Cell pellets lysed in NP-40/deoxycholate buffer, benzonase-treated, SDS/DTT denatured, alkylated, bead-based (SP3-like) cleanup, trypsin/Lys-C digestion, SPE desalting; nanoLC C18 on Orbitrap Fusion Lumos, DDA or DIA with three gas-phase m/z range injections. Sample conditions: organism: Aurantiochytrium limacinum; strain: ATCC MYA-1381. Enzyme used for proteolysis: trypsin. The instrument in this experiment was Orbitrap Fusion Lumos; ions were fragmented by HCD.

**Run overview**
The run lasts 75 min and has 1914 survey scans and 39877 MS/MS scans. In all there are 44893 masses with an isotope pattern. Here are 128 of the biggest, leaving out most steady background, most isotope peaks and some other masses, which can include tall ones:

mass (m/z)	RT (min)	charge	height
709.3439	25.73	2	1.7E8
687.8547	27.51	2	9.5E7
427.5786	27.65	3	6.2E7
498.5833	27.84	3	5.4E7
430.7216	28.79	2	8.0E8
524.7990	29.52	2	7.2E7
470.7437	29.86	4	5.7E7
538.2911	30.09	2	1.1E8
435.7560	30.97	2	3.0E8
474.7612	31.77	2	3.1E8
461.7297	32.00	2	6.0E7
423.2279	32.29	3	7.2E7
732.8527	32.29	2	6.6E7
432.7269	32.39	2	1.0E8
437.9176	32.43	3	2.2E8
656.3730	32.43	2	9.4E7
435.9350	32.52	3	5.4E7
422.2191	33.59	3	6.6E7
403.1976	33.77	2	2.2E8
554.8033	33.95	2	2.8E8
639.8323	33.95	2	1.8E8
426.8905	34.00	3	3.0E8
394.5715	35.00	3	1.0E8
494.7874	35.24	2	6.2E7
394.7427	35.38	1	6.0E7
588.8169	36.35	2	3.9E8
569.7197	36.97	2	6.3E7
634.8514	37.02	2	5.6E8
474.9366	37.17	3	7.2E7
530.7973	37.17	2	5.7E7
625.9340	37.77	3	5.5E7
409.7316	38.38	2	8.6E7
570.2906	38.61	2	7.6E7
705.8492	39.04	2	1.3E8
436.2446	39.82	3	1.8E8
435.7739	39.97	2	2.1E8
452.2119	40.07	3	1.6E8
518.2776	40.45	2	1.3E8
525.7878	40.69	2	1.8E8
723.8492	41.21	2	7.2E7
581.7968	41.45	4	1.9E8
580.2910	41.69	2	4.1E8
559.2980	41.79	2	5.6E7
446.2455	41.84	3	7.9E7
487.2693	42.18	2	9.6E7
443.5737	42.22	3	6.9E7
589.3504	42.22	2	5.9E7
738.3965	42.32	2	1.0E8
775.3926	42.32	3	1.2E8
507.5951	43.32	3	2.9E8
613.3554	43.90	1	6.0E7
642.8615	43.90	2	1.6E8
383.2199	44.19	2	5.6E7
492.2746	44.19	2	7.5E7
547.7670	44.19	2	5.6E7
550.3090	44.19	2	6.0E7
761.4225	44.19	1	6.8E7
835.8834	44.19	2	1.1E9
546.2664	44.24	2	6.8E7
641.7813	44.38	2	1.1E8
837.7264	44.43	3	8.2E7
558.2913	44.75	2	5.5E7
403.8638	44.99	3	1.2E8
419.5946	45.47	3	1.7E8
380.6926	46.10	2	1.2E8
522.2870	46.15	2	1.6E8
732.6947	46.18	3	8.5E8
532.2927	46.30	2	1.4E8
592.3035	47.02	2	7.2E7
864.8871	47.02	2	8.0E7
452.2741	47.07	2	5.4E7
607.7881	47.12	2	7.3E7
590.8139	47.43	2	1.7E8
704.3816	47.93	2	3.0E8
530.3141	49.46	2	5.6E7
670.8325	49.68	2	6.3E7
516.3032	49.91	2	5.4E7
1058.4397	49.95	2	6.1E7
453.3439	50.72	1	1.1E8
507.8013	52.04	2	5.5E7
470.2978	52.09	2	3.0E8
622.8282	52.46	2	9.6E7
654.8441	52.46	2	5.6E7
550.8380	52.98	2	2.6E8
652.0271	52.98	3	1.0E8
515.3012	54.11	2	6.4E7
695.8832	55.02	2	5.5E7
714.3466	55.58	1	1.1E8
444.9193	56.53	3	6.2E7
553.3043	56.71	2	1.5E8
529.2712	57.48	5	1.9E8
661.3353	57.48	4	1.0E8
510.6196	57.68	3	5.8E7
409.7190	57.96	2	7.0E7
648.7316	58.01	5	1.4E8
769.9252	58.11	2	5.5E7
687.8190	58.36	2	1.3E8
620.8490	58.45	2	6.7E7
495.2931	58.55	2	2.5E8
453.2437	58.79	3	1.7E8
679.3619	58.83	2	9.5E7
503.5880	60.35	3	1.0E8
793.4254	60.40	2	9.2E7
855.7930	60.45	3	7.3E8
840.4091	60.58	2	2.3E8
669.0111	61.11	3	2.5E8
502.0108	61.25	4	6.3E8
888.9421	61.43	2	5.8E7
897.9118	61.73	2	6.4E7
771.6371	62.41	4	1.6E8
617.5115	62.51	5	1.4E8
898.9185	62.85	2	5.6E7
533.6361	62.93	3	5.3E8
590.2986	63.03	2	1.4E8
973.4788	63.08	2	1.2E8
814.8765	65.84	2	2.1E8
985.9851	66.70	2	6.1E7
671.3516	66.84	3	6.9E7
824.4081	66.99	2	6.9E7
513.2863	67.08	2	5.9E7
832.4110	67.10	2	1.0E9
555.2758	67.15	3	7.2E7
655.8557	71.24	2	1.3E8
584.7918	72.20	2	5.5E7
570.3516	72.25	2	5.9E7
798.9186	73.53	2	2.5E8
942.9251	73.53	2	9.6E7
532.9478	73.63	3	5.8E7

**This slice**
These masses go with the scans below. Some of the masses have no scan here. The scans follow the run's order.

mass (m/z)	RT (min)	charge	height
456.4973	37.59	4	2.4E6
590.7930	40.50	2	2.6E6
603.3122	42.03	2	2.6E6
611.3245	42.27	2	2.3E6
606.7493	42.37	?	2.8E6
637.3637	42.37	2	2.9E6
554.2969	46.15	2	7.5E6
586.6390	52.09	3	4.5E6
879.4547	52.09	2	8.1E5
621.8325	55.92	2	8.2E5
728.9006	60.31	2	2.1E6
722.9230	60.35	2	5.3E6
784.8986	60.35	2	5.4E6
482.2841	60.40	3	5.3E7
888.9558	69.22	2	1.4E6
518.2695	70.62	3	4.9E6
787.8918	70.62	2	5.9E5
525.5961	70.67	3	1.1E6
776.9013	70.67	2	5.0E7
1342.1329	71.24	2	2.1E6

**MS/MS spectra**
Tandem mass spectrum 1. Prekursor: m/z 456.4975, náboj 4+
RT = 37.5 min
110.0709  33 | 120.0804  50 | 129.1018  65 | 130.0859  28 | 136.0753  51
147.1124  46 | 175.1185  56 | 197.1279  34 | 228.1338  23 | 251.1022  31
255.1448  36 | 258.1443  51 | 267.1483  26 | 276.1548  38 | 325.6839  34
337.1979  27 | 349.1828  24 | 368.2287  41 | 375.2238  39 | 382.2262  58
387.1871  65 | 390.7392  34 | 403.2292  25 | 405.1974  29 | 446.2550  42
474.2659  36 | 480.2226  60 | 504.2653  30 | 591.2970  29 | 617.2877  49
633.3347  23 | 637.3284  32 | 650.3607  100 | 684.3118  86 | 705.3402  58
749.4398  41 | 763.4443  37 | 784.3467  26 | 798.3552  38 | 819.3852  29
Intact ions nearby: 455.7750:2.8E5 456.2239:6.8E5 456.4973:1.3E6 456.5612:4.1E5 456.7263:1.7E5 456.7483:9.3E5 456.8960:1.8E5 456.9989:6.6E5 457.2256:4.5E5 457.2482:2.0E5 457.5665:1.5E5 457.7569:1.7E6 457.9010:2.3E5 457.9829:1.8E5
Ranking: no peptide assigned

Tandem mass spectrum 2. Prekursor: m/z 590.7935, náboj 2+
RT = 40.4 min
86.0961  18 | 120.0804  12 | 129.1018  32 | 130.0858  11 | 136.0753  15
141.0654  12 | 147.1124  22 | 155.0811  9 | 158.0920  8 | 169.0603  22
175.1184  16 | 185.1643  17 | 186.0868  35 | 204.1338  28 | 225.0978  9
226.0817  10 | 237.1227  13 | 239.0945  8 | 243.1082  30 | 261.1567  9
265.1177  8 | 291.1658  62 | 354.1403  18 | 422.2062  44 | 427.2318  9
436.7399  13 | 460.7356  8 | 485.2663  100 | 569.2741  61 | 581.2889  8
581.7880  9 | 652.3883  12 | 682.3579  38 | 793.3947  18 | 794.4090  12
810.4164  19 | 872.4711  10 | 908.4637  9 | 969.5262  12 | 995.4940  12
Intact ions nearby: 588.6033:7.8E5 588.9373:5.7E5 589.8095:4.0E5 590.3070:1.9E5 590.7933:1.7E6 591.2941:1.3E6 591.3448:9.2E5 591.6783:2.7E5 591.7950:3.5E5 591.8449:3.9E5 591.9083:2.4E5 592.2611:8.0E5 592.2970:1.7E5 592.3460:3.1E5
Ranking:
#1 ANGQQLFMSGK, confident
Marked peaks: 86.0961 immonium L/I | 120.0804 immonium F | 129.1018 y1-H2O | 130.0858 y1-NH3 | 147.1124 y1 | 158.0920 a2 | 169.0603 b2-NH3 | 186.0868 b2 | 204.1338 y2 | 225.0978 b3-H2O | 226.0817 b3-NH3 | 243.1082 b3 | 261.1567 int. LF | 291.1658 y3 | 354.1403 b4-NH3 | 422.2062 y4 | 427.2318 int. GQQL | 460.7356 y8-H2O²⁺ | 569.2741 y5 | 581.7880 p-H2O²⁺ | 682.3579 y6 | 793.3947 y7-NH3 | 810.4164 y7 | 995.4940 y9

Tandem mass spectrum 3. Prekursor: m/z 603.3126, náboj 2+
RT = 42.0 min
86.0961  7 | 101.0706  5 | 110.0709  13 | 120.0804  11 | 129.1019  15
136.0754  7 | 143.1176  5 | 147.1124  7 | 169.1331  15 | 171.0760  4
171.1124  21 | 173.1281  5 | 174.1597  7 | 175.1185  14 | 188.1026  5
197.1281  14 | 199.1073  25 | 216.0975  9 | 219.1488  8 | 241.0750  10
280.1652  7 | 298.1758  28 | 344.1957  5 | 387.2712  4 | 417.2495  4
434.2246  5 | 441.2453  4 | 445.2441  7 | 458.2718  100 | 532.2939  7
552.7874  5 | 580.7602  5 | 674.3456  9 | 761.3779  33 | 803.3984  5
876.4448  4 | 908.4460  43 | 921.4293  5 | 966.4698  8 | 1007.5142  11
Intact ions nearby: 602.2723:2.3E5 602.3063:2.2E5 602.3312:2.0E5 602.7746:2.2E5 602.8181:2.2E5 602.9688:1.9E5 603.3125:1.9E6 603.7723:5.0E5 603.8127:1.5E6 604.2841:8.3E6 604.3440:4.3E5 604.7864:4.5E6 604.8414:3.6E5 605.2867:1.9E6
Ranking:
#1 TPVFSTDPSVR, confident
Marked peaks: 120.0804 immonium F | 169.1331 int. PV-CO | 171.1124 a2 | 175.1185 y1 | 197.1281 int. PV | 199.1073 b2 | 280.1652 b3-H2O | 298.1758 b3 | 344.1957 y3-NH3 | 417.2495 a4 | 441.2453 y4-NH3 | 445.2441 b4 | 458.2718 y4 | 552.7874 y10²⁺ | 674.3456 y6 | 761.3779 y7 | 908.4460 y8 | 1007.5142 y9

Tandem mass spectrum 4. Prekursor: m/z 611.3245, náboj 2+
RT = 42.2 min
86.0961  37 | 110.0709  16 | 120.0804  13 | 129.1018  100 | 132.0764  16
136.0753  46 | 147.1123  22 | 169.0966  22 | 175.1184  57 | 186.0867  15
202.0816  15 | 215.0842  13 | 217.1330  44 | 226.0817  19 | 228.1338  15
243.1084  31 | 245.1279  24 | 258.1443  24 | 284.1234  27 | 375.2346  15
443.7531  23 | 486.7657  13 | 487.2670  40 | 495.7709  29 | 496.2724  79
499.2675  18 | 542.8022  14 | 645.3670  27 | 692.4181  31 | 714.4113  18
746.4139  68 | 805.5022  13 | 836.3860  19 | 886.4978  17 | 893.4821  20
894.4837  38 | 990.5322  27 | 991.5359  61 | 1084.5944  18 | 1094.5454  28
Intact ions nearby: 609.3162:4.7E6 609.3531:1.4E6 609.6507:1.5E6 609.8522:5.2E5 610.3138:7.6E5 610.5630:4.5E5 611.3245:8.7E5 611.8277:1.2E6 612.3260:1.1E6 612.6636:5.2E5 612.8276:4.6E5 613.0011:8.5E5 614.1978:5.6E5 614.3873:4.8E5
Ranking:
#1 KCPFTGNVSIR, confident
Marked peaks: 86.0961 immonium L/I | 120.0804 immonium F | 175.1184 y1 | 215.0842 b2-NH3 | 375.2346 y3 | 486.7657 y9-H2O²⁺ | 495.7709 y9²⁺ | 645.3670 y6 | 746.4139 y7 | 893.4821 y8 | 990.5322 y9

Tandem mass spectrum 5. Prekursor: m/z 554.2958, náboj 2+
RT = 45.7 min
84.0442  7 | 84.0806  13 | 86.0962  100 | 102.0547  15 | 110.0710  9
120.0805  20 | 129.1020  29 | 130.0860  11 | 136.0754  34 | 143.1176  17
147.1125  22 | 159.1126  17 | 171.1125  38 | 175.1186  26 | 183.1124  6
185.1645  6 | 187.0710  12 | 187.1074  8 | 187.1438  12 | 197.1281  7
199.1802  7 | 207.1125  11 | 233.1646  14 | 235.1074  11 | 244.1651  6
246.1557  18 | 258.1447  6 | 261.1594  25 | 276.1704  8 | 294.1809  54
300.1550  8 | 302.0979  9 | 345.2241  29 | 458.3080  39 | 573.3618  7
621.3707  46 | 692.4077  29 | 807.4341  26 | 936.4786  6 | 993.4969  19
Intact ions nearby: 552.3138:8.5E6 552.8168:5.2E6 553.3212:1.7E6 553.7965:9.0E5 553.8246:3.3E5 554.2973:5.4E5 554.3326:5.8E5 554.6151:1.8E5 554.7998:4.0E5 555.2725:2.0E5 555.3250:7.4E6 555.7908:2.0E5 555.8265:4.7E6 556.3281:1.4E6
Ranking:
#1 LGEDAYLVAR isolated at M+1, confident
Marked peaks: 84.0442 immonium E-H2O | 86.0962 immonium L/I | 102.0547 immonium E | 136.0754 immonium Y | 143.1176 a2 | 171.1125 b2 | 175.1186 y1 | 187.0710 int. GE | 207.1125 int. AY-CO | 235.1074 int. AY | 246.1557 y2 | 300.1550 b3 | 302.0979 int. GED | 345.2241 y3 | 458.3080 y4 | 621.3707 y5 | 692.4077 y6 | 807.4341 y7 | 936.4786 y8 | 993.4969 y9

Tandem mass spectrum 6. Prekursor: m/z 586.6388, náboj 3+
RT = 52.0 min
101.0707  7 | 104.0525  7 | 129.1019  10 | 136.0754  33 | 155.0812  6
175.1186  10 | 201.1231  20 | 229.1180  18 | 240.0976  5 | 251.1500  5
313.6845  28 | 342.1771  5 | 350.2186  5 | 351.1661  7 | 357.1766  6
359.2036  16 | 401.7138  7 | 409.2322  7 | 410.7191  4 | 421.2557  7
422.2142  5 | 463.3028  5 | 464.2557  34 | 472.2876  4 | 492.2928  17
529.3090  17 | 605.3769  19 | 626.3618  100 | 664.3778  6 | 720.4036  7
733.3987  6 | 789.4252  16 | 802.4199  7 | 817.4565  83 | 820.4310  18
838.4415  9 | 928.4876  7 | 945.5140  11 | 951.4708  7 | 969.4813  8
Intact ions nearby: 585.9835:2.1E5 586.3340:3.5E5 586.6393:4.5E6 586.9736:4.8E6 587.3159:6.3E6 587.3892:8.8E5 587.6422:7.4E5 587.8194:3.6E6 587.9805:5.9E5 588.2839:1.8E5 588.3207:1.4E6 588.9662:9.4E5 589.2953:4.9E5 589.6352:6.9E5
Ranking:
#1 HIVLSGGSSMYPGLPSR, confident
Marked peaks: 104.0525 immonium M | 136.0754 immonium Y | 155.0812 int. PG | 175.1186 y1 | 201.1231 int. LS | 251.1500 b2 | 313.6845 y6²⁺ | 342.1771 y3-NH3 | 350.2186 b3 | 359.2036 y3 | 410.7191 b9-H2O²⁺ | 463.3028 b4 | 472.2876 y4 | 529.3090 y5 | 626.3618 y6 | 664.3778 b7 | 733.3987 b8-H2O | 789.4252 y7 | 820.4310 b9-H2O | 838.4415 b9 | 951.4708 b10-H2O | 969.4813 b10

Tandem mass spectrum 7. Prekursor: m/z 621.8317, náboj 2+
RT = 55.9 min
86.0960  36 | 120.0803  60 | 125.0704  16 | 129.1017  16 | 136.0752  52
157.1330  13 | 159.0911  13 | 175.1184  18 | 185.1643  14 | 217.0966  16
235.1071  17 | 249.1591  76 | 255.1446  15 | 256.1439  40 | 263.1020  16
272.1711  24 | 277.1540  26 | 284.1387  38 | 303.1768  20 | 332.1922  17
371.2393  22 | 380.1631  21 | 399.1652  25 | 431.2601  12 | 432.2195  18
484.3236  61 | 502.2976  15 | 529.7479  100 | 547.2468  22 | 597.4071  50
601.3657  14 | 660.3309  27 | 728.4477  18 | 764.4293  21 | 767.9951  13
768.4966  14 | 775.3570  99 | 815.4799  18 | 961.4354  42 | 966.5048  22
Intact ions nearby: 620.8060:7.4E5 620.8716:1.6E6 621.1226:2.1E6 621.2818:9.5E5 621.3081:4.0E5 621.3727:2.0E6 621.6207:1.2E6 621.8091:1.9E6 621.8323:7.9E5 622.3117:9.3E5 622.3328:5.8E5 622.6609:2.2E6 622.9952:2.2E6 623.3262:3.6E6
Ranking:
#1 LYCVYVAVGQK, confident
Marked peaks: 86.0960 immonium L/I | 129.1017 y1-H2O | 136.0752 immonium Y | 249.1591 a2 | 277.1540 b2 | 332.1922 y3 | 380.1631 b3 | 431.2601 y4 | 502.2976 y5 | 601.3657 y6 | 764.4293 y7 | 966.5048 y9

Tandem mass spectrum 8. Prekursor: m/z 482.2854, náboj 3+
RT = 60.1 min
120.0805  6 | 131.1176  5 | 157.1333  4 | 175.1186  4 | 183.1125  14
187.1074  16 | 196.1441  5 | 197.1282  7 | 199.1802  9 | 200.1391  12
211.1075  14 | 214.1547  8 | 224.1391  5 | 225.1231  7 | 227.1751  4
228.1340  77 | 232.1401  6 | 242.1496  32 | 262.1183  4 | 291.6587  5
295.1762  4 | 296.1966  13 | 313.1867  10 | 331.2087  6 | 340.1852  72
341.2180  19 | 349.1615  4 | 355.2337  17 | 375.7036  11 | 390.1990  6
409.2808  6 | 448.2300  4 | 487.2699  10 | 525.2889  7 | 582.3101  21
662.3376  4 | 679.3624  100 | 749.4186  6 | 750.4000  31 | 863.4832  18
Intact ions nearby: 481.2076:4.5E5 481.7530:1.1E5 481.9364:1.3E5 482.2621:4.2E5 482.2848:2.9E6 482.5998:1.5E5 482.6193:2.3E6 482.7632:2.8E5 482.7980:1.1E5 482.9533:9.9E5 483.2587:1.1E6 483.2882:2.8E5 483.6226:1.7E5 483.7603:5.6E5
Ranking:
#1 LNILQLAPGGHVGR, confident
Marked peaks: 175.1186 y1 | 199.1802 int. IL-CO | 200.1391 a2 | 211.1075 b2-NH3 | 214.1547 int. LQ-CO | 227.1751 int. IL | 228.1340 b2 | 232.1401 y2 | 242.1496 int. LQ | 291.6587 y6²⁺ | 313.1867 int. QLA | 331.2087 y3 | 340.1852 y7²⁺ | 341.2180 b3 | 349.1615 int. PGGH | 355.2337 int. ILQ | 375.7036 y8²⁺ | 448.2300 int. PGGHV | 525.2889 y5 | 582.3101 y6 | 662.3376 y7-NH3 | 679.3624 y7 | 750.4000 y8 | 863.4832 y9

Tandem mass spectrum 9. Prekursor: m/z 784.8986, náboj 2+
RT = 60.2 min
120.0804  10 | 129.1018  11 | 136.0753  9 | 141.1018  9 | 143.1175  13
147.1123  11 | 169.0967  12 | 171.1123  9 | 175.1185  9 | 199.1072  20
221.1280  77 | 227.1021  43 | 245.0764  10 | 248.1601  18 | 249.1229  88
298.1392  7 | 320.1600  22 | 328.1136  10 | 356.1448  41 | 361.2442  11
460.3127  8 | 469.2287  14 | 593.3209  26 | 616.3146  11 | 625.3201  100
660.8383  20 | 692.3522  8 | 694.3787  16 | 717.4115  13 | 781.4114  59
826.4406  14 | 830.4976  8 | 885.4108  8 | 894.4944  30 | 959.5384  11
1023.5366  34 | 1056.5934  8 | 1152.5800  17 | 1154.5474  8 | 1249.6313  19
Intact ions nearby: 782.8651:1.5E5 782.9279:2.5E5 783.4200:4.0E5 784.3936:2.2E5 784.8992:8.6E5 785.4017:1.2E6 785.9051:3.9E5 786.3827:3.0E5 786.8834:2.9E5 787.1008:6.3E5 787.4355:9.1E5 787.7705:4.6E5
Ranking:
#1 TFAPEEISSM[Oxidation]VLTK, confident
Marked peaks: 120.0804 immonium F | 129.1018 y1-H2O | 141.1018 int. AP-CO | 147.1123 y1 | 169.0967 int. AP | 199.1072 int. PE-CO | 221.1280 a2 | 227.1021 int. PE | 248.1601 y2 | 249.1229 b2 | 298.1392 int. APE | 320.1600 b3 | 356.1448 int. PEE | 361.2442 y3 | 460.3127 y4 | 469.2287 int. PEEI | 593.3209 y11-CH4SO²⁺ | 616.3146 y11-H2O²⁺ | 625.3201 y11²⁺ | 660.8383 y12²⁺ | 694.3787 y6 | 717.4115 y7-CH4SO | 781.4114 y7 | 830.4976 y8-CH4SO | 894.4944 y8 | 959.5384 y9-CH4SO | 1023.5366 y9 | 1152.5800 y10 | 1249.6313 y11

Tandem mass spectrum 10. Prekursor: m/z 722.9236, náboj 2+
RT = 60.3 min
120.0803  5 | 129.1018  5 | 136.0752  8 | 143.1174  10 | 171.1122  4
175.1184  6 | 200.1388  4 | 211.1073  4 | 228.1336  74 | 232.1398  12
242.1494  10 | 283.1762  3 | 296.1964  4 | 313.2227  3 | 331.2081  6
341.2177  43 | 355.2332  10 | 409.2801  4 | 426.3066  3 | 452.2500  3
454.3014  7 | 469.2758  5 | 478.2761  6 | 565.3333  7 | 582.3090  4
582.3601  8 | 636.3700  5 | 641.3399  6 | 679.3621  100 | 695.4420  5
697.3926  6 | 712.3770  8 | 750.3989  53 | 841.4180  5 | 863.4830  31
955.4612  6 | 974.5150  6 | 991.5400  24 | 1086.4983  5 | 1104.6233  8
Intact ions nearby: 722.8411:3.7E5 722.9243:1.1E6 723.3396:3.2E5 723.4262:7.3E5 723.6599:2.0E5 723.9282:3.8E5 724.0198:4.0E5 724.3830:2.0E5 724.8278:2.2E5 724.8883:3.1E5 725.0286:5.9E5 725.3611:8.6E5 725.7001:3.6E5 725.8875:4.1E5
Same neutral mass as scan 8, in a different charge state and at about the same time. Recurring here: scan 8's b3, y1, y2, y3, y6, y7, y8 and y9.
Ranking:
#1 LNILQLAPGGHVGR, confident
Marked peaks: 175.1184 y1 | 200.1388 a2 | 211.1073 b2-NH3 | 228.1336 b2 | 232.1398 y2 | 242.1494 int. LQ | 313.2227 a3 | 331.2081 y3 | 341.2177 b3 | 355.2332 int. ILQ | 426.3066 a4 | 454.3014 b4 | 469.2758 int. NILQ | 565.3333 b5-NH3 | 582.3090 y6 | 582.3601 b5 | 679.3621 y7 | 695.4420 b6 | 750.3989 y8 | 863.4830 y9 | 974.5150 y10-NH3 | 991.5400 y10 | 1104.6233 y11

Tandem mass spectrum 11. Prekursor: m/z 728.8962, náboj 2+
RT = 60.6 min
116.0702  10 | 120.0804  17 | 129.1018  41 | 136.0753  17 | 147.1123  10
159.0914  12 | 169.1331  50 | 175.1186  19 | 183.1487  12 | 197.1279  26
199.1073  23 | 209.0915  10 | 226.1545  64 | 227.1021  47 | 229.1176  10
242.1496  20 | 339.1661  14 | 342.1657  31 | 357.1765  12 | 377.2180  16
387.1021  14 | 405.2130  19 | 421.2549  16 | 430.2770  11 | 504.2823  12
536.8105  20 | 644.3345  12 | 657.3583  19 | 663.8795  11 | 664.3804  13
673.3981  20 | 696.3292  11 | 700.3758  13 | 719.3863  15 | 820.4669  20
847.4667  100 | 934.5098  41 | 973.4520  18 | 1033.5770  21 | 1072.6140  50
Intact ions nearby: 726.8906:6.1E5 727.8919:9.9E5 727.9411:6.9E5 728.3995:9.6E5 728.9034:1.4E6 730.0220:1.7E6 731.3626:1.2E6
Ranking:
#1 EPPVVNFGSVGVVR isolated at M+1, fairly confident
Marked peaks: 120.0804 immonium F | 175.1186 y1 | 199.1073 a2 | 209.0915 b2-H2O | 227.1021 b2 | 405.2130 b4-H2O | 430.2770 y4 | 504.2823 b5-H2O | 663.8795 y13²⁺ | 664.3804 y13²⁺ M+1 | 673.3981 y7 | 820.4669 y8 | 934.5098 y9 | 1033.5770 y10

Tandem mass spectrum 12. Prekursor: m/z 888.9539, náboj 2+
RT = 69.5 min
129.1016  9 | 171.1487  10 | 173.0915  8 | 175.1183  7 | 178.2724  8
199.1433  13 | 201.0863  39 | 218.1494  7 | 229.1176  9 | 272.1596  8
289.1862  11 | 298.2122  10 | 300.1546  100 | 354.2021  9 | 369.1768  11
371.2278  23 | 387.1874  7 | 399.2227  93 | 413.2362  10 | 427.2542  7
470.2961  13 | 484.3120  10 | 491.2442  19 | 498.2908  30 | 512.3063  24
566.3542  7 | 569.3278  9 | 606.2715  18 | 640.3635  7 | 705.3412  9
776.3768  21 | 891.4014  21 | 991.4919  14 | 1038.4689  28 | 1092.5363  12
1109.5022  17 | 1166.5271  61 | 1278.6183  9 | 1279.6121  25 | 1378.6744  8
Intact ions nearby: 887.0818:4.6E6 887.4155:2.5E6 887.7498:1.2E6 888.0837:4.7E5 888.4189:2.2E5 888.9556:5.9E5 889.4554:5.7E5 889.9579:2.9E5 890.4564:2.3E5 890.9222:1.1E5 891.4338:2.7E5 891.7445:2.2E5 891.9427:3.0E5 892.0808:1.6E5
Ranking: no peptide assigned

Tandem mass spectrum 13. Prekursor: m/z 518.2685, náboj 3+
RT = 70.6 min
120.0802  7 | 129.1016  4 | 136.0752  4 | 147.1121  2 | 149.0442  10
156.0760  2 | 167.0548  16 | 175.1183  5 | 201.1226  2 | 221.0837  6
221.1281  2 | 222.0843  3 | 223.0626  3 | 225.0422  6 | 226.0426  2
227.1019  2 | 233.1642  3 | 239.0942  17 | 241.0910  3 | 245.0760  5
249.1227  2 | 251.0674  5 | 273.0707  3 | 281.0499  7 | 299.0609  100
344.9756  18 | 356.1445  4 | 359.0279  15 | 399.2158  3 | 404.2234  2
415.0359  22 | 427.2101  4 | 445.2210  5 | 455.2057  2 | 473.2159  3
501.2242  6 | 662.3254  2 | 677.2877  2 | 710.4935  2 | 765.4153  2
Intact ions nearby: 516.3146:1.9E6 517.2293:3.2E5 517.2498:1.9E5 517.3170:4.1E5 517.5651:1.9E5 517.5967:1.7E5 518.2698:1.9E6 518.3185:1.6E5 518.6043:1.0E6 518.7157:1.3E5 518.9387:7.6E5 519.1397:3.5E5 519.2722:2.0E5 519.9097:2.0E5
Against scan 9, the neutral mass is about 16.00 Da lighter. The peaks in common include scan 9's b2 and y1. Moved by the same mass: scan 9's y7 to 765.4153.
Ranking:
#1 TFAPEEISSMVLTK, tentative
Marked peaks: 120.0802 immonium F | 129.1016 y1-H2O | 147.1121 y1 | 221.1281 a2 | 249.1227 b2 | 765.4153 y7

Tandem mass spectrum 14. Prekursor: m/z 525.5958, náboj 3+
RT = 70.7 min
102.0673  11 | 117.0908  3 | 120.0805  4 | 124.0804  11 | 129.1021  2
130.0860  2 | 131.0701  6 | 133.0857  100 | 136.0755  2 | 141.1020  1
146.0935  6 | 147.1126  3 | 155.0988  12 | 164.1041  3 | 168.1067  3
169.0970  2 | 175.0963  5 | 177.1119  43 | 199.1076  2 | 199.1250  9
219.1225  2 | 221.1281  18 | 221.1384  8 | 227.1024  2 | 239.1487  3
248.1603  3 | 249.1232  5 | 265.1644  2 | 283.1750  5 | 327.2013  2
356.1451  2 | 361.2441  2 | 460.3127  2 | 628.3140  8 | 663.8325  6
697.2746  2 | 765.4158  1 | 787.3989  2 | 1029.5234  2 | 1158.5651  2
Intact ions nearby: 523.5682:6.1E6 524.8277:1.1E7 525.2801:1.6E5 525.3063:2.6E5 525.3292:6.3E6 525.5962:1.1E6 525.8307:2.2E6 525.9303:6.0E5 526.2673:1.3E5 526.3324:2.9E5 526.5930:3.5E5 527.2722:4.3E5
Relative to scan 9, the neutral mass is about 5.98 Da heavier. The peaks in common include scan 9's b2, y1, y2, y3 and y4. Moved by the same mass, divided by the ion's charge: scan 9's y9 to 1029.5234, y10 to 1158.5651, y11²⁺ to 628.3140, y12²⁺ to 663.8325.
Ranking:
#1 TFAPEEISSMVLTK and a sodium ion in place of a proton (+21.982 Da), position not fixed by the fragments, fairly confident
Marked peaks: 120.0805 immonium F | 129.1021 y1-H2O | 130.0860 y1-NH3 | 147.1126 y1 | 221.1281 a2 | 248.1603 y2 | 249.1232 b2 | 361.2441 y3 | 460.3127 y4 | 628.3140 y11²⁺ | 663.8325 y12²⁺ | 697.2746 b6 | 765.4158 y7 | 1029.5234 y9 | 1158.5651 y10

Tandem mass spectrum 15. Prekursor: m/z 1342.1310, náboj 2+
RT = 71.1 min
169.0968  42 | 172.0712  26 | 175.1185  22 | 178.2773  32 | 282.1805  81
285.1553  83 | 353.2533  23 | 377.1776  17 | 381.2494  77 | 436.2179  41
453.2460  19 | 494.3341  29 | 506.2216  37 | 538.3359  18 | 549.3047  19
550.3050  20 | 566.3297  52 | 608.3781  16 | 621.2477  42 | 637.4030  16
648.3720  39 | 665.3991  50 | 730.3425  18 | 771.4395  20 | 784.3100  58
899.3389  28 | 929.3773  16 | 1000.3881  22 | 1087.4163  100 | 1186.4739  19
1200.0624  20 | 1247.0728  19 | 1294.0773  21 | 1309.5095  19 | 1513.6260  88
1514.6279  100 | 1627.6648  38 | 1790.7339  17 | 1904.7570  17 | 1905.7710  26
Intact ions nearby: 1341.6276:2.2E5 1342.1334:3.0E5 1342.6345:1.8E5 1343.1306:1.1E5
Ranking:
#1 NGIPAIVINYNPETVSTDYDESDR isolated at M+1, fairly confident
#2 NGIPAIVIN[Deamidated]YNPETVSTDYDESDR, doubtful
Marked peaks under the best match: 169.0968 int. PA | 172.0712 b2 | 175.1185 y1 | 282.1805 int. IPA | 285.1553 b3 | 377.1776 y3 | 381.2494 int. PAIV | 436.2179 b5-NH3 | 453.2460 b5 | 494.3341 int. PAIVI | 506.2216 y4 | 538.3359 a6 | 549.3047 b6-NH3 | 550.3050 b6-NH3 M+1 | 566.3297 b6 | 608.3781 int. PAIVIN | 621.2477 y5 | 637.4030 a7 | 648.3720 b7-NH3 | 665.3991 b7 | 784.3100 y6 | 899.3389 y7 | 1000.3881 y8 | 1087.4163 y9 | 1186.4739 y10 | 1513.6260 y13 | 1514.6279 y13 M+1 | 1627.6648 y14 | 1790.7339 y15 | 1904.7570 y16 | 1905.7710 y16 M+1

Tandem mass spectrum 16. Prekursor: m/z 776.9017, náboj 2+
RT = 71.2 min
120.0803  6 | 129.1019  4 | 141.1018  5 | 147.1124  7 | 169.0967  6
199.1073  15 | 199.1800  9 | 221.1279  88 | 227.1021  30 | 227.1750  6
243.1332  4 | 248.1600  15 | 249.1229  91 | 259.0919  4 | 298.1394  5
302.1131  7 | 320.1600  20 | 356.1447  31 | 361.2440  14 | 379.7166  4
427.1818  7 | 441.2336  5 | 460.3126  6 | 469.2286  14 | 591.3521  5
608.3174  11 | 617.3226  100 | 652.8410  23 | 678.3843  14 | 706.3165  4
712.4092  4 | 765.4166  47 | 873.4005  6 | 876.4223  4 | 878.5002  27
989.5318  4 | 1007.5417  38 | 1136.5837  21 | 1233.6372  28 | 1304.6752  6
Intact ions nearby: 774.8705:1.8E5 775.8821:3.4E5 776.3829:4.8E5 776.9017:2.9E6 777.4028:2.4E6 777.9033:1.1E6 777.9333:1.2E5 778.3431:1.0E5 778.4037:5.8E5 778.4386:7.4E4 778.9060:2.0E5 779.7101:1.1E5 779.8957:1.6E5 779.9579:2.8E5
Compared with scan 9, this peptide measures about 15.99 Da lighter. Shared peaks include that scan's b2, b3, y1, y2, y3 and y4. Moved by the same mass: scan 9's y6 to 678.3843, y7 to 765.4166, y8 to 878.5002, y9 to 1007.5417, y10 to 1136.5837.
Ranking:
#1 TFAPEEISSMVLTK, confident
Marked peaks: 120.0803 immonium F | 129.1019 y1-H2O | 141.1018 int. AP-CO | 147.1124 y1 | 169.0967 int. AP | 199.1073 int. PE-CO | 221.1279 a2 | 227.1021 int. PE | 243.1332 int. EI | 248.1600 y2 | 249.1229 b2 | 259.0919 int. EE | 298.1394 int. APE | 320.1600 b3 | 356.1447 int. PEE | 361.2440 y3 | 427.1818 int. APEE | 460.3126 y4 | 469.2286 int. PEEI | 591.3521 y5 | 608.3174 y11-H2O²⁺ | 617.3226 y11²⁺ | 652.8410 y12²⁺ | 678.3843 y6 | 765.4166 y7 | 878.5002 y8 | 989.5318 y9-H2O | 1007.5417 y9 | 1136.5837 y10 | 1233.6372 y11 | 1304.6752 y12

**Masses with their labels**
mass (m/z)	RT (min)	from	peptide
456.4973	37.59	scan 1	unlabelled
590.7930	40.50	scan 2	ANGQQLFMSGK
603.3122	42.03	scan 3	TPVFSTDPSVR
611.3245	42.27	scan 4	KCPFTGNVSIR
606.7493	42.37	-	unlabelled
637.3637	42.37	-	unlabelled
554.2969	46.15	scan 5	LGEDAYLVAR isolated at M+1
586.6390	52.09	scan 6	HIVLSGGSSMYPGLPSR
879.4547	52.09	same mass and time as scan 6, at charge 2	HIVLSGGSSMYPGLPSR
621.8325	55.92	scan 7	LYCVYVAVGQK
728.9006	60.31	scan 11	EPPVVNFGSVGVVR isolated at M+1
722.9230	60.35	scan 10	LNILQLAPGGHVGR
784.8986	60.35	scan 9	TFAPEEISSM[Oxidation]VLTK
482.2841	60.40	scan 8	LNILQLAPGGHVGR
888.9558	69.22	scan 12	unlabelled
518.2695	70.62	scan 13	TFAPEEISSMVLTK (uncertain)
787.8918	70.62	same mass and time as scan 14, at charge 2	TFAPEEISSMVLTK plus a sodium ion in place of a proton (+21.982 Da), site not determined
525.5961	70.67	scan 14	TFAPEEISSMVLTK, carrying a sodium ion in place of a proton (+21.982 Da) at an undetermined site
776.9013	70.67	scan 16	TFAPEEISSMVLTK
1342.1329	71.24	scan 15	NGIPAIVINYNPETVSTDYDESDR isolated at M+1